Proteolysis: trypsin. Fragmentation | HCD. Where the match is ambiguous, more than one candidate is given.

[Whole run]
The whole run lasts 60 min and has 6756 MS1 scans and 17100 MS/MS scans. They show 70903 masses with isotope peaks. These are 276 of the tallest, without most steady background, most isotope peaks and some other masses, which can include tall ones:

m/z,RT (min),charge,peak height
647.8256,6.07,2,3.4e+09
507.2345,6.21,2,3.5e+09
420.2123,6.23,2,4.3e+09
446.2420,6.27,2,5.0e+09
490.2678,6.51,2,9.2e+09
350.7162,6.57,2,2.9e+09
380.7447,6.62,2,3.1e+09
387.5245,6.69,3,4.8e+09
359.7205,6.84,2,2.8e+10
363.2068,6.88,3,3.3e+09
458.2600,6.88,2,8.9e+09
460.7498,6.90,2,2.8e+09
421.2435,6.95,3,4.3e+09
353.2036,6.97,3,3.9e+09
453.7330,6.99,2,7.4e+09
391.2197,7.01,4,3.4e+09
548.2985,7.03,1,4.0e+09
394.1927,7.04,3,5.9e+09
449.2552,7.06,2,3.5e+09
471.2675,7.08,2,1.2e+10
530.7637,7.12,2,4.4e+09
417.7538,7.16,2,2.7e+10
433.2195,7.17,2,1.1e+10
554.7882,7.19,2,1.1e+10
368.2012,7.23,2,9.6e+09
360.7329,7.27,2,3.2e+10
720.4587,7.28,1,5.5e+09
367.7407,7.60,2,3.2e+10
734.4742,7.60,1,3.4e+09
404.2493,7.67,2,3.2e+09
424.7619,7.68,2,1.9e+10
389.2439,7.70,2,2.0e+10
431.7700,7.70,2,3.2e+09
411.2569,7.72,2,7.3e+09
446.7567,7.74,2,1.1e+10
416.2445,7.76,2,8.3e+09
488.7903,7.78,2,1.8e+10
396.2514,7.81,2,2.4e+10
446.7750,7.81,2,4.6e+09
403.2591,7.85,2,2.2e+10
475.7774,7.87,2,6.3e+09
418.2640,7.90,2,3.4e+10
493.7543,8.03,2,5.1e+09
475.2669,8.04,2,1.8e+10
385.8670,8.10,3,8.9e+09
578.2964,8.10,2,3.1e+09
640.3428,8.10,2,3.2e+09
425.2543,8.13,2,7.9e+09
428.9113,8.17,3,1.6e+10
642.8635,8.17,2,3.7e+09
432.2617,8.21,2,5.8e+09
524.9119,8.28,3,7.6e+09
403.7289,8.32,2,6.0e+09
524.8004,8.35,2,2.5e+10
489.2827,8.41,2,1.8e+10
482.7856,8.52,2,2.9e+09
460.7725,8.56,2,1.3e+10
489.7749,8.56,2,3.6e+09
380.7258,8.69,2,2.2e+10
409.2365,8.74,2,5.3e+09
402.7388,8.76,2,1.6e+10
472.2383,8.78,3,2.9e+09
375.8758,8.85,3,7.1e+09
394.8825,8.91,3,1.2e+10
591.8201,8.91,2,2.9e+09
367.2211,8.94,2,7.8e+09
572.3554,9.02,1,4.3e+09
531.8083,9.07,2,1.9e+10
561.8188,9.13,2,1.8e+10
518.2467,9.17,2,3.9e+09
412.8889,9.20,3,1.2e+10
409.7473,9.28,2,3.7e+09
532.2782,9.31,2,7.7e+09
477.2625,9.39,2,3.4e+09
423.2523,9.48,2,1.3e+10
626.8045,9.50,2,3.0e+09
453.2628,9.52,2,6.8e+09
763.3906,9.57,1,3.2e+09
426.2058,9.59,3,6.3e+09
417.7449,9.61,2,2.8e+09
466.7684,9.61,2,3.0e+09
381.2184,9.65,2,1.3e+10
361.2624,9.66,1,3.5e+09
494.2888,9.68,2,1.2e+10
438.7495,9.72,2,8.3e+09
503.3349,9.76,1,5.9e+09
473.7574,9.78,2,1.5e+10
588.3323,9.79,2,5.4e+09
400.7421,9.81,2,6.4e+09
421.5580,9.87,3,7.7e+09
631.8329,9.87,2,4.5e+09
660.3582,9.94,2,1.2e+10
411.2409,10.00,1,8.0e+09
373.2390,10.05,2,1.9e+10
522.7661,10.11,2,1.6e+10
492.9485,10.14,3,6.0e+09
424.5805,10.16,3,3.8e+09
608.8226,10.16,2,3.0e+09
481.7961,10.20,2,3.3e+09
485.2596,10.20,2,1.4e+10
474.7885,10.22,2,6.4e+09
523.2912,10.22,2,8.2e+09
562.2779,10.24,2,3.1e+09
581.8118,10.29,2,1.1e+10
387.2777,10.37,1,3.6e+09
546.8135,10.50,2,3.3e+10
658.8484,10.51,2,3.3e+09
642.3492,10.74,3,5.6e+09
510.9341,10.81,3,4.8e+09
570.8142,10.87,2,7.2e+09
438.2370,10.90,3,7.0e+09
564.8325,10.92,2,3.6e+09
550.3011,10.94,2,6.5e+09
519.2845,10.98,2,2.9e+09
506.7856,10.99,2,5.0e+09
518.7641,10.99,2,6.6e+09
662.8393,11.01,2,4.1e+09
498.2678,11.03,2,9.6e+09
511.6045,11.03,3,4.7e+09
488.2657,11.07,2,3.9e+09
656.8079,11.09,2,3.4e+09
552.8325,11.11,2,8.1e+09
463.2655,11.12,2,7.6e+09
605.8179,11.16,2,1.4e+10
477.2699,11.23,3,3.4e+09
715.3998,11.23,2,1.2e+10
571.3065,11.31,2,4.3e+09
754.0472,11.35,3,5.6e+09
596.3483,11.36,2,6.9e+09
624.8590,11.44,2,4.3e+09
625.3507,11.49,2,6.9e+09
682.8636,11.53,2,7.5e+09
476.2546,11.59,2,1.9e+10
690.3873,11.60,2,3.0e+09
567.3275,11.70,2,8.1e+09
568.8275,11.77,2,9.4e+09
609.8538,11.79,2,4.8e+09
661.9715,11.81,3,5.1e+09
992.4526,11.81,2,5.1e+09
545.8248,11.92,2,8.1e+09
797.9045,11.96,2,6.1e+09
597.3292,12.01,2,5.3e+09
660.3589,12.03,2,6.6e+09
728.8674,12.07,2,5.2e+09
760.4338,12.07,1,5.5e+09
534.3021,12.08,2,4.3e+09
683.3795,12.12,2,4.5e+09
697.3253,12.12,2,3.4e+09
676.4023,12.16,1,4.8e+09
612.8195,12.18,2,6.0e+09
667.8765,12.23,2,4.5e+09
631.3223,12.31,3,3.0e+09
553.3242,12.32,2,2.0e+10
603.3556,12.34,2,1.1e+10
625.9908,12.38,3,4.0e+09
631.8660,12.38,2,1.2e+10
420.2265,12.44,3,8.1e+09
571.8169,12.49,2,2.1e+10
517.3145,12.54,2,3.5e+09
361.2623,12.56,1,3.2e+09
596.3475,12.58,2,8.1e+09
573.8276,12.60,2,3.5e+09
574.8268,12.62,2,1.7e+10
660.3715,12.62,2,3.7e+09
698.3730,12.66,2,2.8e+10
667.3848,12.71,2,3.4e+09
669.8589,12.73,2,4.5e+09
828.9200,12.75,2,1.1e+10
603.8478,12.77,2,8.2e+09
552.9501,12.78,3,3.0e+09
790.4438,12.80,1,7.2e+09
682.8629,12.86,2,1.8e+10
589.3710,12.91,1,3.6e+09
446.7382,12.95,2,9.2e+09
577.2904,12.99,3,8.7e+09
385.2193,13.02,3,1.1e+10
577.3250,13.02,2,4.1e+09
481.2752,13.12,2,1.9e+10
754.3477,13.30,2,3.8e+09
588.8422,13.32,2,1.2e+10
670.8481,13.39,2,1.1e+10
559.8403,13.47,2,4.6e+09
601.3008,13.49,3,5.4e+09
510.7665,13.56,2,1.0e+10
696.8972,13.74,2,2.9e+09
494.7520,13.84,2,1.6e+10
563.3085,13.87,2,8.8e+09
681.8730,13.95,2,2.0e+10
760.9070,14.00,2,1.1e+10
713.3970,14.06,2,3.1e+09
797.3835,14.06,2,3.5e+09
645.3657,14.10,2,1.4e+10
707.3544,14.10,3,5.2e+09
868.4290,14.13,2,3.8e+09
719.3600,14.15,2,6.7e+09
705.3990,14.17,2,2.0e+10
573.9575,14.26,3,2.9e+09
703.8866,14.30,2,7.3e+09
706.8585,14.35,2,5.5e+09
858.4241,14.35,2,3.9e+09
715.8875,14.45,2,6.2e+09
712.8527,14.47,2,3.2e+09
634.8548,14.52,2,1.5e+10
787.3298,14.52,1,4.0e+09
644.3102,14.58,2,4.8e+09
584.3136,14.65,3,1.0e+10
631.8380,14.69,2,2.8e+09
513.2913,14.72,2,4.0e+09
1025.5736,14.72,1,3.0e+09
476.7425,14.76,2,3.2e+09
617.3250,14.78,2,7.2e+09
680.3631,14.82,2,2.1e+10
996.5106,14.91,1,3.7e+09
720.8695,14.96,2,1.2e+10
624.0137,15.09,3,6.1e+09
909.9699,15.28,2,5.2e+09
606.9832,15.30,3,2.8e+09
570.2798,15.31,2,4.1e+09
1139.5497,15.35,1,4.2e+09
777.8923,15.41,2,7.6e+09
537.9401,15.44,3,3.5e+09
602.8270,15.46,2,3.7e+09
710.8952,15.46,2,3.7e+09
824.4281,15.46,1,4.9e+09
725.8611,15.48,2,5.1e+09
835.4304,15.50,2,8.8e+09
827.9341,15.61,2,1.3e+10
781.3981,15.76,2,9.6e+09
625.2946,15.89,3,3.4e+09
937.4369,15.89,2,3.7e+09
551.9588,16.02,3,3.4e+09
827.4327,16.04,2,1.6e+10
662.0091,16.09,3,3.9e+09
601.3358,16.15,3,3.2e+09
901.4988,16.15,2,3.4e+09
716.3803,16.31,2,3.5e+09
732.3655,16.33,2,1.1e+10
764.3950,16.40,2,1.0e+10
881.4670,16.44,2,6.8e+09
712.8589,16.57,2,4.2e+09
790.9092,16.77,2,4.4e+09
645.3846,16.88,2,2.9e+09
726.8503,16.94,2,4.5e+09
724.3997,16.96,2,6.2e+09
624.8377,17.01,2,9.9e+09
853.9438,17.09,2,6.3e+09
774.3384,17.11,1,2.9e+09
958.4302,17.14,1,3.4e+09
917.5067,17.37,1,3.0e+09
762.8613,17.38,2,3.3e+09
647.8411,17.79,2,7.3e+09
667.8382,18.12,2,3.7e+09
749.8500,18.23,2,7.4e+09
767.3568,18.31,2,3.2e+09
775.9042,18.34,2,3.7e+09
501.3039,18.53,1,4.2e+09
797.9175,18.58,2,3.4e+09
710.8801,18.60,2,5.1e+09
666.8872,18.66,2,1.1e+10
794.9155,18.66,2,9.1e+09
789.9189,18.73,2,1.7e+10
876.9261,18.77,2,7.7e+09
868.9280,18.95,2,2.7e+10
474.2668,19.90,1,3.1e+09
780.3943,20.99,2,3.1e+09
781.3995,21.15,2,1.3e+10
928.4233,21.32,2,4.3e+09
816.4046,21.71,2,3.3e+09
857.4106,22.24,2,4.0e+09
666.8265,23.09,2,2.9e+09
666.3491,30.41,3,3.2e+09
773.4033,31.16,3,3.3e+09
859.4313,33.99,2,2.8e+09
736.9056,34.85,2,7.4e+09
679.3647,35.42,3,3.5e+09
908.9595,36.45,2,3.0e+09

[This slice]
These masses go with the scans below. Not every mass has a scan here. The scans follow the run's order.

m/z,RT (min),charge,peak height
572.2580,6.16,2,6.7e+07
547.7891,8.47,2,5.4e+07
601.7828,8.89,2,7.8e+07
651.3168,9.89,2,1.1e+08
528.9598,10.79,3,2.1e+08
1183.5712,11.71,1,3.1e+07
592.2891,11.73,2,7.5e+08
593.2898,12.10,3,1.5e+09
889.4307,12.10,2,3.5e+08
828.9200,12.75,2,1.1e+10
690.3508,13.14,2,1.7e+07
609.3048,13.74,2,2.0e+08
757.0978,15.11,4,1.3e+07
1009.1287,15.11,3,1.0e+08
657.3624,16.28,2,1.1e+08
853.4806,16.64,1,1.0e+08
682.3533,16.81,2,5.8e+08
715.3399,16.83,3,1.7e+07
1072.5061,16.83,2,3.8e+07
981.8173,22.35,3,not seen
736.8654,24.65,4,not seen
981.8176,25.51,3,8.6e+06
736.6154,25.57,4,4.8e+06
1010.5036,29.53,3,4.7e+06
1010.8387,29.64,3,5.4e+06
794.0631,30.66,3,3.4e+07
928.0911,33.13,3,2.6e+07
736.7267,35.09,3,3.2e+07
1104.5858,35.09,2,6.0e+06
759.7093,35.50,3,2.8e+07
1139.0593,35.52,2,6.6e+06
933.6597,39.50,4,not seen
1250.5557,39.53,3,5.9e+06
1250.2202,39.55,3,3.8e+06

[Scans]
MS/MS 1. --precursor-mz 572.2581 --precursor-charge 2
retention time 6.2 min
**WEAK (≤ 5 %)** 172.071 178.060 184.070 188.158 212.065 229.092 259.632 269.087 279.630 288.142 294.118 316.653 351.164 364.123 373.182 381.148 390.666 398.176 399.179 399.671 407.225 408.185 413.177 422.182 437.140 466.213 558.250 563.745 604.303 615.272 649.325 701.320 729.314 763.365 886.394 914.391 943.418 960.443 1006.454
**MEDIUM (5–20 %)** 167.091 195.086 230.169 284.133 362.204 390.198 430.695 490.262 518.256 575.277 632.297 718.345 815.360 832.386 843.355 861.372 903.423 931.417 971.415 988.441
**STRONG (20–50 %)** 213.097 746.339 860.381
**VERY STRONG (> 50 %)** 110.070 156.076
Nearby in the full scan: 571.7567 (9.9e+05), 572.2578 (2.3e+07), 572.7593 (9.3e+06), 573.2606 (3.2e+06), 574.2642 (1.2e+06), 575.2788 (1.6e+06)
Peak annotations: 110.070 [imm H]; 156.076 [y_1]; 172.071 [internal GN]; 195.086 [y_2-H2O]; 213.097 [y_2]; 229.092 [internal NN]; 230.169 [cleaved tag]; 284.133 [y_3]; 362.204 [a_1]; 381.148 [y_4-NH3]; 390.198 [b_1]; 398.176 [y_4]; 490.262 [a_2]; 518.256 [b_2]; 558.250 [b_3-NH3]; 563.745 [p-NH3++]; 575.277 [b_3]; 604.303 [a_4]; 615.272 [b_4-NH3]; 632.297 [b_4]; 718.345 [a_5]; 729.314 [b_5-NH3]; 746.339 [b_5]; 832.386 [a_6]; 843.355 [b_6-NH3]; 860.381 [b_6]; 903.423 [a_7]; 914.391 [b_7-NH3]; 931.417 [b_7]; 960.443 [a_8]; 971.415 [b_8-NH3]; 988.441 [b_8]
Putative peptide: (tmt)-C(cam)QGGNNAGH 0.99

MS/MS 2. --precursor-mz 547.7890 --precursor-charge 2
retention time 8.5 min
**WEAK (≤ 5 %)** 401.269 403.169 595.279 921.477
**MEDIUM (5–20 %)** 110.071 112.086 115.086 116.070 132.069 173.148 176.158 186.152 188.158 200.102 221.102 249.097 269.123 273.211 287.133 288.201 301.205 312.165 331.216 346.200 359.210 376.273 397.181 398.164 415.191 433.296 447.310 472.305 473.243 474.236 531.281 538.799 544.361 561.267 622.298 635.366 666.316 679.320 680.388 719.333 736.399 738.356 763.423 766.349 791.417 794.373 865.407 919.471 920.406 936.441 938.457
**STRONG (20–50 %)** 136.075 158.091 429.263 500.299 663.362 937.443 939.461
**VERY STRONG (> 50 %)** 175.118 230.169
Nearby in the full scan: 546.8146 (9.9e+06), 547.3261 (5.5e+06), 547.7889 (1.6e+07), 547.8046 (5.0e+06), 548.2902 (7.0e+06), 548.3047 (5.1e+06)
Peak annotations: 112.086 [imm R-NH3]; 136.075 [imm Y]; 158.091 [y_1-NH3]; 175.118 [y_1]; 230.169 [cleaved tag]; 273.211 [a_1]; 287.133 [y_2-NH3]; 301.205 [b_1]; 401.269 [a_2]; 415.191 [y_3-NH3]; 429.263 [b_2]; 472.305 [a_3]; 500.299 [b_3]; 595.279 [y_4]; 635.366 [a_4]; 663.362 [b_4]; 666.316 [y_5]; 763.423 [a_5]; 791.417 [b_5]; 794.373 [y_6]
Putative peptide: (tmt)-AQAYQER 0.99

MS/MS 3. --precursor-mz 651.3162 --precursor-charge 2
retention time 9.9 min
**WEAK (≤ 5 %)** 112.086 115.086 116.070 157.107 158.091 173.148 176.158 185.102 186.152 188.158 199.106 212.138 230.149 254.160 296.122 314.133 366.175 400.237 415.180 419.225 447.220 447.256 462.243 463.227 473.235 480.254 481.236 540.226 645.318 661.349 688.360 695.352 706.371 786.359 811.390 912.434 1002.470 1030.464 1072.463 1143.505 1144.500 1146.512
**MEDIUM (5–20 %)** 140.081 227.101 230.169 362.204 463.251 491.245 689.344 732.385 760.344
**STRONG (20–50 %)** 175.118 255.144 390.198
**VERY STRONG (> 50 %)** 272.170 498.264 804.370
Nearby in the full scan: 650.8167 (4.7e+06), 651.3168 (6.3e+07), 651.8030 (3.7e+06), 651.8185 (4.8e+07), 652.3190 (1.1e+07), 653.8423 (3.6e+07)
Peak annotations: 112.086 [imm R-NH3]; 157.107 [y_1-H2O]; 158.091 [y_1-NH3]; 175.118 [y_1]; 199.106 [internal TP]; 227.101 [internal PE]; 230.169 [cleaved tag]; 254.160 [y_2-H2O]; 255.144 [y_2-NH3]; 272.170 [y_2]; 296.122 [internal PTD-H2O]; 314.133 [internal PTD]; 362.204 [a_1]; 390.198 [b_1]; 415.180 [internal TPTD]; 463.251 [a_2]; 473.235 [b_2-H2O]; 480.254 [y_4-H2O]; 481.236 [y_4-NH3]; 491.245 [b_2]; 498.264 [y_4]; 540.226 [internal PTDPE]; 661.349 [a_4]; 689.344 [b_4]; 786.359 [b_5-H2O]; 804.370 [b_5]; 811.390 [y_7]; 912.434 [y_8]; 1002.470 [a_7]; 1030.464 [b_7]
Putative peptide: (tmt)-C(cam)TPTDPEPR 0.99

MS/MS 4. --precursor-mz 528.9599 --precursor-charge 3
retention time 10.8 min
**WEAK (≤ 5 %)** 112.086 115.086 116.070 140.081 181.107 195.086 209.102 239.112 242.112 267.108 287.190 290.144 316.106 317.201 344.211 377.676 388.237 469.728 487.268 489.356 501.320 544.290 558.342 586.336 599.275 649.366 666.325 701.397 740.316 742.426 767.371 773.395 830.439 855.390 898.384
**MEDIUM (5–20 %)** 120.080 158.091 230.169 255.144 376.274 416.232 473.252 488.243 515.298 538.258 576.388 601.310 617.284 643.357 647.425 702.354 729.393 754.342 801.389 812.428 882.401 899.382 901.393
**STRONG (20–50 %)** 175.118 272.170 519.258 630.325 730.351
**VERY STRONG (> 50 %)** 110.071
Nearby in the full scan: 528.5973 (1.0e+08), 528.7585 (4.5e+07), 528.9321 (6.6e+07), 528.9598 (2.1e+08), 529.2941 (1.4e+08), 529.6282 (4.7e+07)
Peak annotations: 110.071 [imm H]; 230.169 [cleaved tag]; 344.211 [b_1]; 376.274 [y_1]; 469.728 [b_7++]; 473.252 [b_2]; 489.356 [y_2]; 544.290 [b_3]; 576.388 [y_3]; 601.310 [b_4]; 647.425 [y_4]; 702.354 [a_5]; 730.351 [b_5]; 773.395 [a_6]; 801.389 [b_6]
Putative peptide: (tmt)-NEAGEAHASIK(tmt) 0.99

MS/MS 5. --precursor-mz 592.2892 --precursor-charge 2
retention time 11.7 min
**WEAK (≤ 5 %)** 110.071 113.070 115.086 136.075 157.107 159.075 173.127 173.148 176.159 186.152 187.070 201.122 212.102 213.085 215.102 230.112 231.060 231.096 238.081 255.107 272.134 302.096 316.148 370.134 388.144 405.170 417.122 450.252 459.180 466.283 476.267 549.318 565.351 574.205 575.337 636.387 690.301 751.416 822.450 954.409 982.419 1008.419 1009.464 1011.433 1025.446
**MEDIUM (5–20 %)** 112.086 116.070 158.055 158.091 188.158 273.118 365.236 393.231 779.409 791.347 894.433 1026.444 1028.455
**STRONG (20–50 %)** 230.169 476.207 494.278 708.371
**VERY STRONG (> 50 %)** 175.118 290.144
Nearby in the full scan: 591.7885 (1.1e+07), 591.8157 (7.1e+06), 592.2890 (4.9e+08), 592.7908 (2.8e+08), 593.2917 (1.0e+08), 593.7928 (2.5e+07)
Peak annotations: 112.086 [imm R-NH3]; 136.075 [imm Y]; 157.107 [y_1-H2O]; 158.091 [y_1-NH3]; 159.075 [internal DA-CO]; 173.127 [internal TV-CO]; 175.118 [y_1]; 187.070 [internal DA]; 201.122 [internal TV]; 215.102 [internal VD]; 230.169 [cleaved tag]; 231.060 [internal DD]; 272.134 [y_2-H2O]; 273.118 [y_2-NH3]; 290.144 [y_2]; 302.096 [internal DAD]; 316.148 [internal TVD]; 365.236 [a_1]; 388.144 [y_3-NH3]; 393.231 [b_1]; 405.170 [y_3]; 417.122 [internal DADD]; 459.180 [y_4-NH3]; 466.283 [a_2]; 476.207 [y_4]; 476.267 [b_2-H2O]; 494.278 [b_2]; 565.351 [a_3]; 574.205 [y_5-NH3]; 575.337 [b_3-H2O]; 690.301 [y_6]; 708.371 [b_4]; 751.416 [a_5]; 779.409 [b_5]; 791.347 [y_7]; 894.433 [b_6]; 1009.464 [b_7]
Putative peptide: (tmt)-YTVDADDR 0.99

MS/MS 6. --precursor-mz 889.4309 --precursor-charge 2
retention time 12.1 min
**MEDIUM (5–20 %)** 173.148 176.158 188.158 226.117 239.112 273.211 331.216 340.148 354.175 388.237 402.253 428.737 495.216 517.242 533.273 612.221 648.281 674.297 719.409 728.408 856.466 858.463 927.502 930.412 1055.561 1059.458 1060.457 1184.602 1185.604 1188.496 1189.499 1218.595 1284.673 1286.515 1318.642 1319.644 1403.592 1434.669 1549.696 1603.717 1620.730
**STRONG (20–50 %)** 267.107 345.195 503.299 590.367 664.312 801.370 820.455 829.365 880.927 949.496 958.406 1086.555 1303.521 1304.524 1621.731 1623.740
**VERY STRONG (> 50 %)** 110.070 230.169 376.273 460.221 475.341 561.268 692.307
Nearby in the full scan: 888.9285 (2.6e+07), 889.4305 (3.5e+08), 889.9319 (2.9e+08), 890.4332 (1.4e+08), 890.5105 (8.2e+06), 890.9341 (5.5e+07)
Peak annotations: 110.070 [imm H]; 230.169 [cleaved tag]; 239.112 [internal HE-CO]; 267.107 [internal HE]; 345.195 [b_1]; 376.273 [y_1]; 460.221 [b_2]; 475.341 [y_2]; 533.273 [a_3]; 561.268 [b_3]; 590.367 [y_3]; 664.312 [a_4]; 674.297 [b_4-H2O]; 692.307 [b_4]; 719.409 [y_4]; 801.370 [a_5]; 820.455 [y_5]; 829.365 [b_5]; 930.412 [a_6]; 949.496 [y_6]; 958.406 [b_6]; 1059.458 [b_7]; 1060.457 [b_7 M+1]; 1086.555 [y_7]; 1188.496 [b_8]; 1189.499 [b_8 M+1]; 1303.521 [b_9]; 1304.524 [b_9 M+1]; 1318.642 [y_9]; 1319.644 [y_9 M+1]
Putative peptide: (tmt)-DDTMHETEDVK(tmt) 0.99

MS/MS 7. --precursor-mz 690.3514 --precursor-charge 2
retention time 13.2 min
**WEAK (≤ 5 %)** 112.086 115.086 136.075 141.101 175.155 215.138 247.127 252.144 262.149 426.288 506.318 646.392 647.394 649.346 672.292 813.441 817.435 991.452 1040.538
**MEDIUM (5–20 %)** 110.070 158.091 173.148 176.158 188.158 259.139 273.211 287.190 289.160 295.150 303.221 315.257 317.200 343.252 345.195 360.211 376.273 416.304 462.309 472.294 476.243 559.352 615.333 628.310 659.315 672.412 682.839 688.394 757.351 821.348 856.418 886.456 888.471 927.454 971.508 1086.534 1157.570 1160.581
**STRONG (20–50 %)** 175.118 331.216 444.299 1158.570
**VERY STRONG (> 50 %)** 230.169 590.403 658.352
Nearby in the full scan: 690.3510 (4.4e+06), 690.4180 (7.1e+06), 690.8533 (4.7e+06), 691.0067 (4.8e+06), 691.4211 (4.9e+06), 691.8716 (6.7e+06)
Peak annotations: 112.086 [imm R-NH3]; 158.091 [y_1-NH3]; 175.118 [y_1]; 230.169 [cleaved tag]; 259.139 [y_2-NH3]; 317.200 [a_1]; 345.195 [b_1]; 559.352 [y_5]; 628.310 [b_4-CH4SO]; 658.352 [p-CH4SO++]; 688.394 [y_6]; 757.351 [b_5-CH4SO]; 817.435 [y_7]; 821.348 [b_5]; 856.418 [b_6-CH4SO]; 888.471 [y_8]; 927.454 [b_7-CH4SO]; 971.508 [y_9-CH4SO]; 991.452 [b_7]; 1040.538 [b_8-CH4SO]; 1086.534 [b_8-H2O]
Putative peptide: (tmt)-DM(ox)AEEVAITR 0.99

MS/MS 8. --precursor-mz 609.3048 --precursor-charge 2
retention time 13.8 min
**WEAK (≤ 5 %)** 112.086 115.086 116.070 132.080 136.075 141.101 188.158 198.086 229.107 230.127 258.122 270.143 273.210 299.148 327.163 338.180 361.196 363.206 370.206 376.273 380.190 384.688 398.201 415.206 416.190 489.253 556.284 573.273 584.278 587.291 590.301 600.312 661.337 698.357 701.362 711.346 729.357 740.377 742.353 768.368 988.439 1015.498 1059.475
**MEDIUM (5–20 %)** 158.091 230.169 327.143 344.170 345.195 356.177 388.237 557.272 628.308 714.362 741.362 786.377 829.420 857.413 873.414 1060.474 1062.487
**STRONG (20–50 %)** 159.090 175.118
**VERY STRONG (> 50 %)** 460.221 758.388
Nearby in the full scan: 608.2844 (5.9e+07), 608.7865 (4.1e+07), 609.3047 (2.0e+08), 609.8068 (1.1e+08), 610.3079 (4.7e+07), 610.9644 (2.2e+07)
Peak annotations: 112.086 [imm R-NH3]; 158.091 [y_1-NH3]; 159.090 [imm W]; 175.118 [y_1]; 230.127 [internal AW-CO]; 230.169 [cleaved tag]; 258.122 [internal AW]; 270.143 [internal PAT]; 327.163 [internal PATG]; 344.170 [y_2-NH3]; 345.195 [b_1]; 361.196 [y_2]; 398.201 [internal PATGA]; 415.206 [y_3-NH3]; 416.190 [internal TGAW]; 460.221 [b_2]; 489.253 [y_4]; 557.272 [b_3]; 573.273 [y_5-NH3]; 584.278 [internal PATGAW]; 590.301 [y_5]; 600.312 [a_4]; 628.308 [b_4]; 661.337 [y_6]; 701.362 [a_5]; 711.346 [b_5-H2O]; 729.357 [b_5]; 740.377 [y_7-H2O]; 741.362 [y_7-NH3]; 758.388 [y_7]; 768.368 [b_6-H2O]; 786.377 [b_6]; 829.420 [a_7]; 857.413 [b_7]; 873.414 [y_8]
Putative peptide: (tmt)-DDPATGAWR 0.99

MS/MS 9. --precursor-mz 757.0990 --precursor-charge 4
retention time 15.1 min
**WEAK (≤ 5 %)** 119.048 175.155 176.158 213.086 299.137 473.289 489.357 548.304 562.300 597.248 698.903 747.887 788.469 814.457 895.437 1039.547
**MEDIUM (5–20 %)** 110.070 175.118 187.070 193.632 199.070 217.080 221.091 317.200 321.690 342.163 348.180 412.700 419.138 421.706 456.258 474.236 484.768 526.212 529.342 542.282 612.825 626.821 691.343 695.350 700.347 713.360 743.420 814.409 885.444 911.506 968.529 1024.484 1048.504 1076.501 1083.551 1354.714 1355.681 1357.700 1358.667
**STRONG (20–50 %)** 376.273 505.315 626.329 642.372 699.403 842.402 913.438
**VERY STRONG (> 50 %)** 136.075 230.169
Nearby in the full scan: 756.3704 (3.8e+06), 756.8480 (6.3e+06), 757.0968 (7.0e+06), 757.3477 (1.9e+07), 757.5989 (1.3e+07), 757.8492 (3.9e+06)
Peak annotations: 110.070 [imm H]; 136.075 [imm Y]; 187.070 [internal GE]; 199.070 [internal SE-H2O]; 213.086 [internal PD]; 217.080 [internal SE]; 221.091 [internal YG]; 230.169 [cleaved tag]; 317.200 [b_1]; 321.690 [y_3++]; 376.273 [y_1]; 419.138 [internal TDSD]; 456.258 [y_6++]; 484.768 [y_7++]; 505.315 [y_2]; 526.212 [internal PPDSE]; 542.282 [y_8++]; 597.248 [internal PPDSEA]; 626.329 [b_4]; 642.372 [y_3]; 695.350 [b_5-H2O]; 713.360 [b_5]; 743.420 [y_4]; 814.409 [a_6]; 814.457 [y_5]; 842.402 [b_6]; 885.444 [a_7]; 911.506 [y_6]; 913.438 [b_7]; 968.529 [y_7]; 1048.504 [a_8]; 1076.501 [b_8]; 1083.551 [y_8]
Putative peptide: (tmt)-SPPDSEAYYGETDSDVDGPATHEK(tmt) 0.99

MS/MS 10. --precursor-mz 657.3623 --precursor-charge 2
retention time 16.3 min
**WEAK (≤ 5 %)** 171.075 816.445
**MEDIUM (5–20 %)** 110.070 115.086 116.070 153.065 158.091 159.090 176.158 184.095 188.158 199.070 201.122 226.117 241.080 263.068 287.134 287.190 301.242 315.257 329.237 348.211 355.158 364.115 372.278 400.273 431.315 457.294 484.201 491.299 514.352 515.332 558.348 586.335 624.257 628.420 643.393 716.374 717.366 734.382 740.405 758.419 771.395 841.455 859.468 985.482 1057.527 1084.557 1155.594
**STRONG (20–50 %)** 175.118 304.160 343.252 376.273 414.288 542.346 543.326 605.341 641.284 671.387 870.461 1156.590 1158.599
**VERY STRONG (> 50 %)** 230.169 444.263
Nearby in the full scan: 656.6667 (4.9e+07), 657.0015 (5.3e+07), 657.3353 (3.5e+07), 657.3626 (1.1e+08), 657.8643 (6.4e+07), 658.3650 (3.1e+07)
Peak annotations: 158.091 [y_1-NH3]; 175.118 [y_1]; 230.169 [cleaved tag]; 287.134 [y_2-NH3]; 301.242 [a_1]; 304.160 [y_2]; 329.237 [b_1]; 355.158 [internal PQE]; 444.263 [b_2]; 484.201 [internal PQEE]; 515.332 [a_3]; 543.326 [b_3]; 641.284 [y_5-NH3]; 771.395 [y_6]; 870.461 [y_7]; 985.482 [y_8]
Putative peptide: (tmt)-VDVIPQEER 0.99

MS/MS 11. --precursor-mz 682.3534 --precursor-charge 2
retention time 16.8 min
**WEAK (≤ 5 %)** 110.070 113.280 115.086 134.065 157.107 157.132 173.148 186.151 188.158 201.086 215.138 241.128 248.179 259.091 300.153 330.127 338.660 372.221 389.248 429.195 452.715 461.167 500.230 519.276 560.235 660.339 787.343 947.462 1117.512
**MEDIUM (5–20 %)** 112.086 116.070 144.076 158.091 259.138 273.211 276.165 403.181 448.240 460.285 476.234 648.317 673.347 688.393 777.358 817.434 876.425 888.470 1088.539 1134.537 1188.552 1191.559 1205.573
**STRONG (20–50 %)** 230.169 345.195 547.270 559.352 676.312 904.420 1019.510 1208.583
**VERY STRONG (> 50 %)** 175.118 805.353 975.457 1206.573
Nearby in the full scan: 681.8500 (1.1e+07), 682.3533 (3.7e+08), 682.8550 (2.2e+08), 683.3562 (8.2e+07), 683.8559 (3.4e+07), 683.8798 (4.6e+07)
Relative to scan 7, the neutral mass is about 16.00 Da lighter. Recurring here: scan 7's b_1, y_1, y_5, y_6, y_7 and y_8. Moved by the same mass: scan 7's b_5 to 805.353, b_7 to 975.457.
Peak annotations: 112.086 [imm R-NH3]; 157.107 [y_1-H2O]; 158.091 [y_1-NH3]; 175.118 [y_1]; 201.086 [internal AE]; 215.138 [internal IT]; 230.169 [cleaved tag]; 259.091 [internal EE]; 259.138 [y_2-NH3]; 276.165 [y_2]; 300.153 [internal EVA]; 330.127 [internal AEE]; 345.195 [b_1]; 372.221 [y_3-NH3]; 389.248 [y_3]; 429.195 [internal AEEV]; 448.240 [a_2]; 460.285 [y_4]; 461.167 [internal MAEE]; 476.234 [b_2]; 519.276 [a_3]; 547.270 [b_3]; 559.352 [y_5]; 648.317 [a_4]; 673.347 [p-H2O++]; 676.312 [b_4]; 688.393 [y_6]; 777.358 [a_5]; 787.343 [b_5-H2O]; 805.353 [b_5]; 817.434 [y_7]; 876.425 [a_6]; 888.470 [y_8]; 904.420 [b_6]; 947.462 [a_7]; 975.457 [b_7]; 1019.510 [y_9]; 1088.539 [b_8]
Putative peptide: (tmt)-DMAEEVAITR 0.99

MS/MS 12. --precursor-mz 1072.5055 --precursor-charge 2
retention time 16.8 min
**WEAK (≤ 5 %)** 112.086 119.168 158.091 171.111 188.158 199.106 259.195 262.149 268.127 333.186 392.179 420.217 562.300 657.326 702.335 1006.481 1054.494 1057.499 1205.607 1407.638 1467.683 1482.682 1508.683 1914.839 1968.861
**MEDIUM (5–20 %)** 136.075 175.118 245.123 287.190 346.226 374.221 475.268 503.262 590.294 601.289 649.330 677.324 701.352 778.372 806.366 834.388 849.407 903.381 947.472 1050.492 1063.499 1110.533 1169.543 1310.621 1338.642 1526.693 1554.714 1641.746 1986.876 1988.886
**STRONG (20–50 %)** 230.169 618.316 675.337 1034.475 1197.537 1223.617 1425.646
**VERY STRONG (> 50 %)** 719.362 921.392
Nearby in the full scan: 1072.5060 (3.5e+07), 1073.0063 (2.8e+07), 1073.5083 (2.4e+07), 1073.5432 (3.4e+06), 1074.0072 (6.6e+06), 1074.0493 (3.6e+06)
Peak annotations: 112.086 [imm R-NH3]; 136.075 [imm Y]; 158.091 [y_1-NH3]; 171.111 [internal TP-CO]; 175.118 [y_1]; 199.106 [internal TP]; 230.169 [cleaved tag]; 245.123 [y_2-NH3]; 259.195 [a_1]; 262.149 [y_2]; 287.190 [b_1]; 333.186 [y_3]; 346.226 [a_2]; 374.221 [b_2]; 392.179 [internal DLY]; 420.217 [y_4]; 475.268 [a_3]; 503.262 [b_3]; 562.300 [a_4]; 590.294 [b_4]; 601.289 [y_6-NH3]; 618.316 [y_6]; 649.330 [a_5]; 677.324 [b_5]; 701.352 [y_7-H2O]; 702.335 [y_7-NH3]; 719.362 [y_7]; 778.372 [a_6]; 806.366 [b_6]; 834.388 [y_8]; 903.381 [b_7-H2O]; 921.392 [b_7]; 947.472 [y_9]; 1006.481 [a_8]; 1034.475 [b_8]; 1063.499 [p-H2O++]; 1110.533 [y_10]; 1169.543 [a_9]; 1197.537 [b_9]; 1205.607 [y_11-H2O]; 1223.617 [y_11]; 1310.621 [b_10]; 1338.642 [y_12]; 1407.638 [b_11-H2O]; 1425.646 [b_11]; 1467.683 [y_13]; 1508.683 [b_12-H2O]; 1526.693 [b_12]; 1554.714 [y_14]; 1641.746 [y_15]
Putative peptide: (tmt)-GSESSEDLYLDTPTSASR 0.99

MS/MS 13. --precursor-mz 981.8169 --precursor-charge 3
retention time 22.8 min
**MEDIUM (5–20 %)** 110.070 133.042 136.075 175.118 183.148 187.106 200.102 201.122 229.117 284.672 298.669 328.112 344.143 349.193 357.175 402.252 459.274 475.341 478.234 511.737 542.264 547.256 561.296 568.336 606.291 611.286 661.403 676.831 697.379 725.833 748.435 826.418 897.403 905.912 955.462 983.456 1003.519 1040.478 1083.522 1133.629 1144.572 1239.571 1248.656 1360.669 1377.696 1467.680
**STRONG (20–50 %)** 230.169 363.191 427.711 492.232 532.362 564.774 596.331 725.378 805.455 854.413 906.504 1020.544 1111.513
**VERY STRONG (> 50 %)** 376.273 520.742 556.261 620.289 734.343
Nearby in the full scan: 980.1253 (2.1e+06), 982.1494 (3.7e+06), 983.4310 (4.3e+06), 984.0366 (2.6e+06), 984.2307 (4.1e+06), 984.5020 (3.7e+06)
Peak annotations: 110.070 [imm H]; 200.102 [internal AQ]; 201.122 [internal LD-CO]; 229.117 [internal LD]; 230.169 [cleaved tag]; 298.669 [b_4++]; 344.143 [internal DVE]; 357.175 [internal QLD]; 363.191 [b_5++]; 376.273 [y_1]; 402.252 [b_2]; 427.711 [b_6++]; 459.274 [b_3]; 475.341 [y_2]; 492.232 [b_7++]; 511.737 [b_8-H2O++]; 520.742 [b_8++]; 532.362 [y_3]; 547.256 [b_9-H2O++]; 556.261 [b_9++]; 568.336 [a_4]; 596.331 [b_4]; 611.286 [b_10-H2O++]; 620.289 [b_10++]; 661.403 [y_4]; 676.831 [b_11++]; 697.379 [a_5]; 725.378 [b_5]; 725.833 [b_12-NH3++]; 734.343 [b_12++]; 748.435 [y_5]; 805.455 [y_6]; 826.418 [a_6]; 854.413 [b_6]; 897.403 [b_15-NH3++]; 905.912 [b_15++]; 906.504 [y_7]; 955.462 [a_7]; 983.456 [b_7]; 1003.519 [y_8-NH3]; 1020.544 [y_8]; 1040.478 [b_8]; 1083.522 [a_9]; 1111.513 [b_9]; 1133.629 [y_9]; 1239.571 [b_10]; 1248.656 [y_10]; 1360.669 [y_11-NH3]; 1377.696 [y_11]; 1467.680 [b_12]
Putative peptide: (tmt)-ATGHEEEGAQLDVEDLNTGSEGVK(tmt) 0.99

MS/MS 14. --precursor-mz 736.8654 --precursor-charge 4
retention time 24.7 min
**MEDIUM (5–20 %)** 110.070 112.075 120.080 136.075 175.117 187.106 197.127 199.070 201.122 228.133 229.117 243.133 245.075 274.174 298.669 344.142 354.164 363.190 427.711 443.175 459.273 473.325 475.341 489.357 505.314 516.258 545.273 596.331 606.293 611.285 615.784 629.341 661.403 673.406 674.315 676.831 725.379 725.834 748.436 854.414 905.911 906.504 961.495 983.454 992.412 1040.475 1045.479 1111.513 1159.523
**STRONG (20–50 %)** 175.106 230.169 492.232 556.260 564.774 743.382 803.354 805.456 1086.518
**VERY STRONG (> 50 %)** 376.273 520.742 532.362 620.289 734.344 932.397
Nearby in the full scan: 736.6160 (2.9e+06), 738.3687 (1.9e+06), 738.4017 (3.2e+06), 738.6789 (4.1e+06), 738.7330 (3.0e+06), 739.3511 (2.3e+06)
Peak annotations: 110.070 [imm H]; 201.122 [internal LD-CO]; 228.133 [internal LN]; 229.117 [internal LD]; 230.169 [cleaved tag]; 245.075 [internal ED]; 298.669 [b_4++]; 344.142 [internal DVE]; 363.190 [b_5++]; 376.273 [y_1]; 427.711 [b_6++]; 459.273 [b_3]; 475.341 [y_2]; 492.232 [b_7++]; 520.742 [b_8++]; 532.362 [y_3]; 556.260 [b_9++]; 596.331 [b_4]; 611.285 [b_10-H2O++]; 620.289 [b_10++]; 661.403 [y_4]; 676.831 [b_11++]; 725.379 [b_5]; 725.834 [b_12-NH3++]; 734.344 [b_12++]; 748.436 [y_5]; 805.456 [y_6]; 854.414 [b_6]; 905.911 [b_15++]; 906.504 [y_7]; 983.454 [b_7]; 1040.475 [b_8]; 1111.513 [b_9]
Putative peptide: (tmt)-ATGHEEEGAQLDVEDLNTGSEGVK(tmt) isolated at M+1 0.98

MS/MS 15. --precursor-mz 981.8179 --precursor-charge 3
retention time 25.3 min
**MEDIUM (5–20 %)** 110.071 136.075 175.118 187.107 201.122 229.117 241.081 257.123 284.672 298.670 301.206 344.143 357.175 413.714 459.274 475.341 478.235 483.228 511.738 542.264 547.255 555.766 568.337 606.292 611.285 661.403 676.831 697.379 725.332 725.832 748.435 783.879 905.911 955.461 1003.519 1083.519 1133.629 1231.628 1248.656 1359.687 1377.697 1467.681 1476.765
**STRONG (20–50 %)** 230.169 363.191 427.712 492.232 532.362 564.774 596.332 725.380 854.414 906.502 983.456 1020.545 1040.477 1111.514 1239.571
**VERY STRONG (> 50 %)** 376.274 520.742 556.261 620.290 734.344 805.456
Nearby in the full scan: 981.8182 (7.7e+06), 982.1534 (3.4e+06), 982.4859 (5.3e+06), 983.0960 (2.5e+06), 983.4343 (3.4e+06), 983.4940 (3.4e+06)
The same precursor as scan 13, but 2 min later. Recurring here: scan 13's y_4, y_5, y_6, y_7, y_8, y_9, y_10 and y_11.
Peak annotations: 110.071 [imm H]; 201.122 [internal LD-CO]; 229.117 [internal LD]; 230.169 [cleaved tag]; 257.123 [internal GAQ]; 298.670 [b_4++]; 301.206 [b_1]; 344.143 [internal DVE]; 357.175 [internal QLD]; 363.191 [b_5++]; 376.274 [y_1]; 427.712 [b_6++]; 459.274 [b_3]; 475.341 [y_2]; 483.228 [b_7-H2O++]; 492.232 [b_7++]; 511.738 [b_8-H2O++]; 520.742 [b_8++]; 532.362 [y_3]; 547.255 [b_9-H2O++]; 556.261 [b_9++]; 568.337 [a_4]; 596.332 [b_4]; 611.285 [b_10-H2O++]; 620.290 [b_10++]; 661.403 [y_4]; 676.831 [b_11++]; 697.379 [a_5]; 725.332 [b_12-H2O++]; 725.380 [b_5]; 725.832 [b_12-NH3++]; 734.344 [b_12++]; 748.435 [y_5]; 783.879 [b_13++]; 805.456 [y_6]; 854.414 [b_6]; 905.911 [b_15++]; 906.502 [y_7]; 955.461 [a_7]; 983.456 [b_7]; 1003.519 [y_8-NH3]; 1020.545 [y_8]; 1040.477 [b_8]; 1083.519 [a_9]; 1111.514 [b_9]; 1133.629 [y_9]; 1231.628 [y_10-NH3]; 1239.571 [b_10]; 1248.656 [y_10]; 1359.687 [y_11-H2O]; 1377.697 [y_11]; 1467.681 [b_12]; 1476.765 [y_12]
Putative peptide: (tmt)-ATGHEEEGAQLDVEDLNTGSEGVK(tmt) 0.99

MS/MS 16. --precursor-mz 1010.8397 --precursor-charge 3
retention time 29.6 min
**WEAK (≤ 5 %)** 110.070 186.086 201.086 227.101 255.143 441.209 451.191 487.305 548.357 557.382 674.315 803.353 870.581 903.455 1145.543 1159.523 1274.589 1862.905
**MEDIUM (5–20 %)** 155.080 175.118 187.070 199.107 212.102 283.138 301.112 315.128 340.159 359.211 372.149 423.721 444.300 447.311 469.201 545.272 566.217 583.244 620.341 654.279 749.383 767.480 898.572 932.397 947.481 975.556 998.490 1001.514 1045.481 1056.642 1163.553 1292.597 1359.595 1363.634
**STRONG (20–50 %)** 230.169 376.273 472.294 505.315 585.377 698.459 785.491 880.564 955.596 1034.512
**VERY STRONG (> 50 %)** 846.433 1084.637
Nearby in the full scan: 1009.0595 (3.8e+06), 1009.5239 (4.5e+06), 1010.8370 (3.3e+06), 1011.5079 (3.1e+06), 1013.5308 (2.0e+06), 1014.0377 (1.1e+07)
Peak annotations: 155.080 [internal PG]; 186.086 [internal NA]; 187.070 [internal GE]; 199.107 [internal TP]; 201.086 [internal AE]; 212.102 [internal PGG]; 227.101 [internal EP]; 230.169 [cleaved tag]; 283.138 [internal PGGA]; 301.112 [internal GEN]; 315.128 [internal ENA]; 340.159 [internal PGGAG]; 359.211 [b_1]; 372.149 [internal AGEN]; 376.273 [y_1]; 423.721 [y_5++]; 444.300 [a_2]; 469.201 [internal PGGAGE]; 472.294 [b_2]; 487.305 [y_2-H2O]; 505.315 [y_2]; 557.382 [a_3]; 585.377 [b_3]; 620.341 [y_3]; 698.459 [b_4]; 749.383 [y_4]; 767.480 [b_5-H2O]; 785.491 [b_5]; 846.433 [y_5]; 870.581 [a_6]; 880.564 [b_6-H2O]; 898.572 [b_6]; 947.481 [y_6]; 955.596 [b_7]; 1034.512 [y_7]; 1056.642 [a_8]; 1084.637 [b_8]; 1145.543 [y_8-H2O]; 1163.553 [y_8]; 1274.589 [y_9-H2O]; 1292.597 [y_9]; 1363.634 [y_10]
Putative peptide: (tmt)-EIILSLGEPGGAGENAEESTPEDEK(tmt) isolated at M+1 0.99

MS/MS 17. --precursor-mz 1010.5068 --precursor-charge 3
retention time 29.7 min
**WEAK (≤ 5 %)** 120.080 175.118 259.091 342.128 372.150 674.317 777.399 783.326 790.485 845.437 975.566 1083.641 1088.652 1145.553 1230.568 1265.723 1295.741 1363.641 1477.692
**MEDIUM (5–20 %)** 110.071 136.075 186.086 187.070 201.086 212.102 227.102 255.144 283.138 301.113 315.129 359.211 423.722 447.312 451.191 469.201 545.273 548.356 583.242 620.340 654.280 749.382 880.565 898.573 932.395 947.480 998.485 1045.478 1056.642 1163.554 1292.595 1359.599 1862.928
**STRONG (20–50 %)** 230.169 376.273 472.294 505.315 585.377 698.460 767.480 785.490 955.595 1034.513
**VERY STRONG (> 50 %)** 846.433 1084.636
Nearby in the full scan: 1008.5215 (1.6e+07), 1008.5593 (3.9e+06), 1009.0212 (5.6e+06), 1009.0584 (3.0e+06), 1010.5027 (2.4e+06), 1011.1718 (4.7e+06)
Peak annotations: 186.086 [internal NA]; 187.070 [internal GE]; 201.086 [internal AE]; 212.102 [internal PGG]; 227.102 [internal EP]; 230.169 [cleaved tag]; 259.091 [internal EE]; 283.138 [internal PGGA]; 301.113 [internal GEN]; 315.129 [internal ENA]; 342.128 [internal PED]; 359.211 [b_1]; 372.150 [internal AGEN]; 376.273 [y_1]; 423.722 [y_5++]; 469.201 [internal PGGAGE]; 472.294 [b_2]; 505.315 [y_2]; 585.377 [b_3]; 620.340 [y_3]; 698.460 [b_4]; 749.382 [y_4]; 767.480 [b_5-H2O]; 785.490 [b_5]; 846.433 [y_5]; 880.565 [b_6-H2O]; 898.573 [b_6]; 947.480 [y_6]; 955.595 [b_7]; 1034.513 [y_7]; 1056.642 [a_8]; 1084.636 [b_8]; 1145.553 [y_8-H2O]; 1163.554 [y_8]; 1292.595 [y_9]; 1295.741 [b_11]; 1363.641 [y_10]
Putative peptide: (tmt)-EIILSLGEPGGAGENAEESTPEDEK(tmt) 0.99

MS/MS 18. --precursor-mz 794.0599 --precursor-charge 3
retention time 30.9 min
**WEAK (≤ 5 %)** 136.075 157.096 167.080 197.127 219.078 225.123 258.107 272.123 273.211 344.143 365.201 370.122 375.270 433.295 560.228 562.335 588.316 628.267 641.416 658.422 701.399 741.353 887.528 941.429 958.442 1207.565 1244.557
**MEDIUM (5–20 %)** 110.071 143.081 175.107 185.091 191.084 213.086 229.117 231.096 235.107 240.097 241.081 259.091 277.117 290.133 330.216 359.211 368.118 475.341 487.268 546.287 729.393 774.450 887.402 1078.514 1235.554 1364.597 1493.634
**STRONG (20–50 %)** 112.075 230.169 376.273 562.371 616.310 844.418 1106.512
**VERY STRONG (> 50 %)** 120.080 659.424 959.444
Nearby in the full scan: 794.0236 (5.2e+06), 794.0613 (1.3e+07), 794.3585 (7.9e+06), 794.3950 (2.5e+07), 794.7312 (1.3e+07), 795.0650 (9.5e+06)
Peak annotations: 120.080 [imm F]; 157.096 [internal PS-CO]; 167.080 [internal PS-H2O]; 185.091 [internal PS]; 213.086 [internal DP]; 229.117 [internal LD]; 230.169 [cleaved tag]; 231.096 [internal EE-CO]; 240.097 [internal QE-H2O]; 241.081 [internal EE-H2O]; 258.107 [internal QE]; 259.091 [internal EE]; 277.117 [internal FE]; 330.216 [y_4++]; 344.143 [internal LDD]; 359.211 [b_1]; 376.273 [y_1]; 475.341 [y_2]; 487.268 [b_2]; 562.371 [y_3]; 588.316 [a_3]; 616.310 [b_3]; 641.416 [y_4-H2O]; 659.424 [y_4]; 701.399 [a_4]; 729.393 [b_4]; 774.450 [y_5]; 844.418 [b_5]; 887.528 [y_6]; 941.429 [b_6-H2O]; 959.444 [b_6]; 1078.514 [a_7]; 1106.512 [b_7]; 1207.565 [a_8]; 1235.554 [b_8]; 1364.597 [b_9]; 1493.634 [b_10]
Putative peptide: (tmt)-EQELDDFEEELDPSVK(tmt) 0.99
Looks chimeric with: (tmt)-NAMPEDIDEYAVEIEGK(tmt), 3+, precursor 794.40. Ions: 433.295 [y_2]; 546.287 [b_3]; 562.335 [y_3]; 887.402 [b_6]; 1244.557 [b_9]

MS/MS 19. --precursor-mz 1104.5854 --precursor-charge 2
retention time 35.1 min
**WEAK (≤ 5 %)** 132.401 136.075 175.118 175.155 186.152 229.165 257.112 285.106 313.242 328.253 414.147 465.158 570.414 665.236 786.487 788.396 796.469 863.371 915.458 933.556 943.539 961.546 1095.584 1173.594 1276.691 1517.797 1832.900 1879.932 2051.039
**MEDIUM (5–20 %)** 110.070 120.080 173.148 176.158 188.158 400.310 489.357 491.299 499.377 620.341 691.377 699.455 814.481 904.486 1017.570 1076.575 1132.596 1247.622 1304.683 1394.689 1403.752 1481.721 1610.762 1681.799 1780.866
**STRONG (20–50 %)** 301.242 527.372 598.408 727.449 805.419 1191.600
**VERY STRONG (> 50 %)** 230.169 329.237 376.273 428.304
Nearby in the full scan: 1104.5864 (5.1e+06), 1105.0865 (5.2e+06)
Peak annotations: 120.080 [imm F]; 230.169 [cleaved tag]; 301.242 [a_1]; 329.237 [b_1]; 376.273 [y_1]; 400.310 [a_2]; 428.304 [b_2]; 465.158 [internal SFDD]; 491.299 [y_2]; 499.377 [a_3]; 527.372 [b_3]; 570.414 [a_4]; 598.408 [b_4]; 620.341 [y_3]; 691.377 [y_4]; 699.455 [a_5]; 727.449 [b_5]; 786.487 [a_6]; 788.396 [y_5-NH3]; 796.469 [b_6-H2O]; 805.419 [y_5]; 814.481 [b_6]; 904.486 [y_6]; 933.556 [a_7]; 943.539 [b_7-H2O]; 961.546 [b_7]; 1017.570 [y_7]; 1076.575 [b_8]; 1095.584 [p-H2O++]; 1132.596 [y_8]; 1173.594 [b_9-H2O]; 1191.600 [b_9]; 1247.622 [y_9]; 1276.691 [a_10]; 1304.683 [b_10]; 1394.689 [y_10]; 1403.752 [b_11]; 1481.721 [y_11]; 1517.797 [b_12]; 1610.762 [y_12]; 1681.799 [y_13]; 1780.866 [y_14]; 1832.900 [b_15]; 1879.932 [y_15]
Putative peptide: (tmt)-VVVAESFDDIVNAEDK(tmt) 0.99

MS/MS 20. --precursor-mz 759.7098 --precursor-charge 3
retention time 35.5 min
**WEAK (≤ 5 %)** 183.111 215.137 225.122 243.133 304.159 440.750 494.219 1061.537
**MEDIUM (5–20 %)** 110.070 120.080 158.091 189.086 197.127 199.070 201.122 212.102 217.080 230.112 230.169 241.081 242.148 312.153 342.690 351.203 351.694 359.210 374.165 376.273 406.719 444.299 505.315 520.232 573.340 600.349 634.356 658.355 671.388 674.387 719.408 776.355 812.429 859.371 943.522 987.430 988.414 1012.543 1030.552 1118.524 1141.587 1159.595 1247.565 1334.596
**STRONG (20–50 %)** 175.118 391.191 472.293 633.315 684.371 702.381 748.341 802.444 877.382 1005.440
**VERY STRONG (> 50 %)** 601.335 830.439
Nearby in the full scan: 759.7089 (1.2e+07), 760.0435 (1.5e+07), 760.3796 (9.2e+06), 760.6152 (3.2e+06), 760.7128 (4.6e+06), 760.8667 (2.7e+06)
Peak annotations: 158.091 [y_1-NH3]; 175.118 [y_1]; 183.111 [internal IS-H2O]; 189.086 [internal SE-CO]; 199.070 [internal SE-H2O]; 201.122 [internal IS]; 212.102 [internal TQ-H2O]; 215.137 [internal LE-CO]; 217.080 [internal SE]; 225.122 [internal LE-H2O]; 230.112 [internal TQ]; 230.169 [cleaved tag]; 242.148 [internal QI]; 243.133 [internal LE]; 304.159 [y_2]; 359.210 [b_1]; 374.165 [y_3-NH3]; 391.191 [y_3]; 444.299 [a_2]; 472.293 [b_2]; 494.219 [y_8-H2O++]; 520.232 [y_4]; 573.340 [a_3]; 601.335 [b_3]; 633.315 [y_5]; 674.387 [a_4]; 684.371 [b_4-H2O]; 702.381 [b_4]; 748.341 [y_6]; 802.444 [a_5]; 812.429 [b_5-H2O]; 830.439 [b_5]; 859.371 [y_7-H2O]; 877.382 [y_7]; 943.522 [b_6]; 987.430 [y_8-H2O]; 988.414 [y_8-NH3]; 1005.440 [y_8]; 1012.543 [b_7-H2O]; 1030.552 [b_7]; 1118.524 [y_9]; 1141.587 [b_8-H2O]; 1159.595 [b_8]; 1247.565 [y_10]; 1334.596 [y_11]
Putative peptide: (tmt)-ELETQISELQEDLESER 0.99

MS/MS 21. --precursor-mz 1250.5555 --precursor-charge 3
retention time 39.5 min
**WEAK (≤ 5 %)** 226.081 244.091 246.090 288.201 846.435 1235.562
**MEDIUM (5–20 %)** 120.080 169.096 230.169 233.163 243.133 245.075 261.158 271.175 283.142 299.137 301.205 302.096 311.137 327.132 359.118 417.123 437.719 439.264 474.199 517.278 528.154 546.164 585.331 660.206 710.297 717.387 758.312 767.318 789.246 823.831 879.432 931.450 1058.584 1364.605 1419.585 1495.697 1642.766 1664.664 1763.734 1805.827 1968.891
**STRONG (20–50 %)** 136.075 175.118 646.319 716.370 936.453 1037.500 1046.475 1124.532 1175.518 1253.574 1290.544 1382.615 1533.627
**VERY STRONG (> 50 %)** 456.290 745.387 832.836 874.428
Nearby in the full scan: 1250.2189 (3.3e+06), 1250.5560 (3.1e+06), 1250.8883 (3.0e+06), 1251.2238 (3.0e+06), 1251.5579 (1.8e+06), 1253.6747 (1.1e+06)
Peak annotations: 120.080 [imm F]; 136.075 [imm Y]; 169.096 [internal PA]; 175.118 [y_1]; 226.081 [internal EN-H2O]; 230.169 [cleaved tag]; 233.163 [internal FL-CO]; 243.133 [internal LE]; 244.091 [internal EN]; 245.075 [internal DE]; 261.158 [internal FL]; 271.175 [y_2-NH3]; 283.142 [internal YF-CO]; 288.201 [y_2]; 299.137 [internal YY-CO]; 301.205 [b_1]; 302.096 [internal EGD]; 311.137 [internal YF]; 327.132 [internal YY]; 359.118 [internal DEN]; 417.123 [internal GDED]; 439.264 [y_4-NH3]; 456.290 [y_4]; 474.199 [internal YYF]; 517.278 [b_3]; 585.331 [y_5]; 646.319 [b_4]; 716.370 [y_6]; 745.387 [b_5]; 846.435 [a_6]; 874.428 [b_6]; 879.432 [y_7]; 931.450 [b_7]; 936.453 [y_8]; 1037.500 [y_9]; 1046.475 [b_8]; 1124.532 [y_10]; 1175.518 [b_9]; 1235.562 [y_11-H2O]; 1253.574 [y_11]; 1290.544 [b_10]; 1364.605 [y_12-H2O]; 1382.615 [y_12]; 1419.585 [b_11]; 1495.697 [y_13]; 1533.627 [b_12]; 1642.766 [y_14]; 1805.827 [y_15]; 1968.891 [y_16]
Putative peptide: (tmt)-ASEEVEGDEDENM(ox)VYYFLEESTGYMEPALR isolated at M+2 0.90

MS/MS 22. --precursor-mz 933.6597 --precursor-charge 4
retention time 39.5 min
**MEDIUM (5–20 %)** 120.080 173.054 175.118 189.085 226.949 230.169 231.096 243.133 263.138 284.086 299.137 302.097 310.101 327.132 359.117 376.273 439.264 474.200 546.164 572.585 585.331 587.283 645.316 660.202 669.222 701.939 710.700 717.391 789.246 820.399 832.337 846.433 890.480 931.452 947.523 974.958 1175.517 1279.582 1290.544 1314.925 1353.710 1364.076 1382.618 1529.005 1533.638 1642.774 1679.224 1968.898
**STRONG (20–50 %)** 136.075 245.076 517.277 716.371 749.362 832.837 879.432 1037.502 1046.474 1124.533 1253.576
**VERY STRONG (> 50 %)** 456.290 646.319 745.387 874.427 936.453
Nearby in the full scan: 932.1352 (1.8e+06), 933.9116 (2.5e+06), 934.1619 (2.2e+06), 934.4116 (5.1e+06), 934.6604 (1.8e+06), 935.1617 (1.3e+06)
Peak annotations: 120.080 [imm F]; 136.075 [imm Y]; 173.054 [internal GD]; 175.118 [y_1]; 189.085 [internal ST]; 230.169 [cleaved tag]; 243.133 [internal LE]; 245.076 [internal DE]; 263.138 [internal VY]; 284.086 [internal EGD-H2O]; 299.137 [internal YY-CO]; 302.097 [internal EGD]; 327.132 [internal YY]; 359.117 [internal DEN]; 439.264 [y_4-NH3]; 456.290 [y_4]; 474.200 [internal YYF]; 517.277 [b_3]; 585.331 [y_5]; 587.283 [internal YYFL]; 646.319 [b_4]; 716.371 [y_6]; 717.391 [a_5]; 745.387 [b_5]; 846.433 [a_6]; 874.427 [b_6]; 879.432 [y_7]; 931.452 [b_7]; 936.453 [y_8]; 1037.502 [y_9]; 1046.474 [b_8]; 1124.533 [y_10]; 1175.517 [b_9]; 1253.576 [y_11]; 1290.544 [b_10]; 1382.618 [y_12]; 1533.638 [b_12]; 1642.774 [y_14]; 1968.898 [y_16]
Putative peptide: (tmt)-ASEEVEGDEDENMVYYFLEESTGYMEPALR 0.99

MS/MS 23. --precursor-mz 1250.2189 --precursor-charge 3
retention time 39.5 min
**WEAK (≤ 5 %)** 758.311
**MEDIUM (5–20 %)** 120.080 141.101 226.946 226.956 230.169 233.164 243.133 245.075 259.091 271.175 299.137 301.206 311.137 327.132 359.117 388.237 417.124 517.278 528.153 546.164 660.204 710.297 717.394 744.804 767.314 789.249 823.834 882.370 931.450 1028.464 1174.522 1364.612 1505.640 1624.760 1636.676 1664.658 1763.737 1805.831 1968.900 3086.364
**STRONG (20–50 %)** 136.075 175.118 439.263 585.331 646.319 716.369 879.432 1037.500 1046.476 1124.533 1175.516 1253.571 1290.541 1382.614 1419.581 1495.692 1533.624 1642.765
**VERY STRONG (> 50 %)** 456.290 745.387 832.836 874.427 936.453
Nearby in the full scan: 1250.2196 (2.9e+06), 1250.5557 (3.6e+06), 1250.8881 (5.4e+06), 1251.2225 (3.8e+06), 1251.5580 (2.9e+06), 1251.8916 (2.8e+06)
Peak annotations: 120.080 [imm F]; 136.075 [imm Y]; 175.118 [y_1]; 230.169 [cleaved tag]; 243.133 [internal LE]; 245.075 [internal DE]; 259.091 [internal EE]; 271.175 [y_2-NH3]; 299.137 [internal YY-CO]; 301.206 [b_1]; 311.137 [internal YF]; 327.132 [internal YY]; 359.117 [internal DEN]; 388.237 [b_2]; 417.124 [internal GDED]; 439.263 [y_4-NH3]; 456.290 [y_4]; 517.278 [b_3]; 585.331 [y_5]; 646.319 [b_4]; 716.369 [y_6]; 717.394 [a_5]; 745.387 [b_5]; 874.427 [b_6]; 879.432 [y_7]; 931.450 [b_7]; 936.453 [y_8]; 1028.464 [b_8-H2O]; 1037.500 [y_9]; 1046.476 [b_8]; 1124.533 [y_10]; 1175.516 [b_9]; 1253.571 [y_11]; 1290.541 [b_10]; 1364.612 [y_12-H2O]; 1382.614 [y_12]; 1419.581 [b_11]; 1495.692 [y_13]; 1505.640 [a_12]; 1533.624 [b_12]; 1624.760 [y_14-H2O]; 1642.765 [y_14]; 1805.831 [y_15]; 1968.900 [y_16]
Putative peptide: (tmt)-ASEEVEGDEDENM(ox)VYYFLEESTGYMEPALR isolated at M+1 0.90

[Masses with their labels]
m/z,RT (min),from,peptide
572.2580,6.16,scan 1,(tmt)-C(cam)QGGNNAGH
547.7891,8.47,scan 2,(tmt)-AQAYQER
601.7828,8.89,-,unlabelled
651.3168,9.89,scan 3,(tmt)-C(cam)TPTDPEPR
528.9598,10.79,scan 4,(tmt)-NEAGEAHASIK(tmt)
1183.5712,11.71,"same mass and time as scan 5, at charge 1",(tmt)-YTVDADDR
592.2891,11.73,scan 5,(tmt)-YTVDADDR
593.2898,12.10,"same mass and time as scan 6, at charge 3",(tmt)-DDTMHETEDVK(tmt)
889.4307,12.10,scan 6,(tmt)-DDTMHETEDVK(tmt)
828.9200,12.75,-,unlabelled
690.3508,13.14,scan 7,(tmt)-DM(ox)AEEVAITR
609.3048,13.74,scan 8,(tmt)-DDPATGAWR
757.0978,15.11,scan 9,(tmt)-SPPDSEAYYGETDSDVDGPATHEK(tmt)
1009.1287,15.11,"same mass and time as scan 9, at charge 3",(tmt)-SPPDSEAYYGETDSDVDGPATHEK(tmt)
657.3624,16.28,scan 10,(tmt)-VDVIPQEER
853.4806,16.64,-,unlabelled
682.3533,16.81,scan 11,(tmt)-DMAEEVAITR
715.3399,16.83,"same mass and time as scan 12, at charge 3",(tmt)-GSESSEDLYLDTPTSASR
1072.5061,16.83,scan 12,(tmt)-GSESSEDLYLDTPTSASR
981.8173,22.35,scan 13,(tmt)-ATGHEEEGAQLDVEDLNTGSEGVK(tmt)
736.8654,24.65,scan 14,(tmt)-ATGHEEEGAQLDVEDLNTGSEGVK(tmt) isolated at M+1
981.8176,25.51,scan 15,(tmt)-ATGHEEEGAQLDVEDLNTGSEGVK(tmt)
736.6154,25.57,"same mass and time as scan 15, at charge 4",(tmt)-ATGHEEEGAQLDVEDLNTGSEGVK(tmt)
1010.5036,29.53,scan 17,(tmt)-EIILSLGEPGGAGENAEESTPEDEK(tmt)
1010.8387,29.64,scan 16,(tmt)-EIILSLGEPGGAGENAEESTPEDEK(tmt) isolated at M+1
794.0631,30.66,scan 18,(tmt)-EQELDDFEEELDPSVK(tmt)
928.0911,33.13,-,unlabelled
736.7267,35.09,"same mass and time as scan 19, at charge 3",(tmt)-VVVAESFDDIVNAEDK(tmt)
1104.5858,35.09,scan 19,(tmt)-VVVAESFDDIVNAEDK(tmt)
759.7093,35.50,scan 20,(tmt)-ELETQISELQEDLESER
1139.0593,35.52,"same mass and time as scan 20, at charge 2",(tmt)-ELETQISELQEDLESER
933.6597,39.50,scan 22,(tmt)-ASEEVEGDEDENMVYYFLEESTGYMEPALR
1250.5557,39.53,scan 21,(tmt)-ASEEVEGDEDENM(ox)VYYFLEESTGYMEPALR isolated at M+2
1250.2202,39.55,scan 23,(tmt)-ASEEVEGDEDENM(ox)VYYFLEESTGYMEPALR isolated at M+1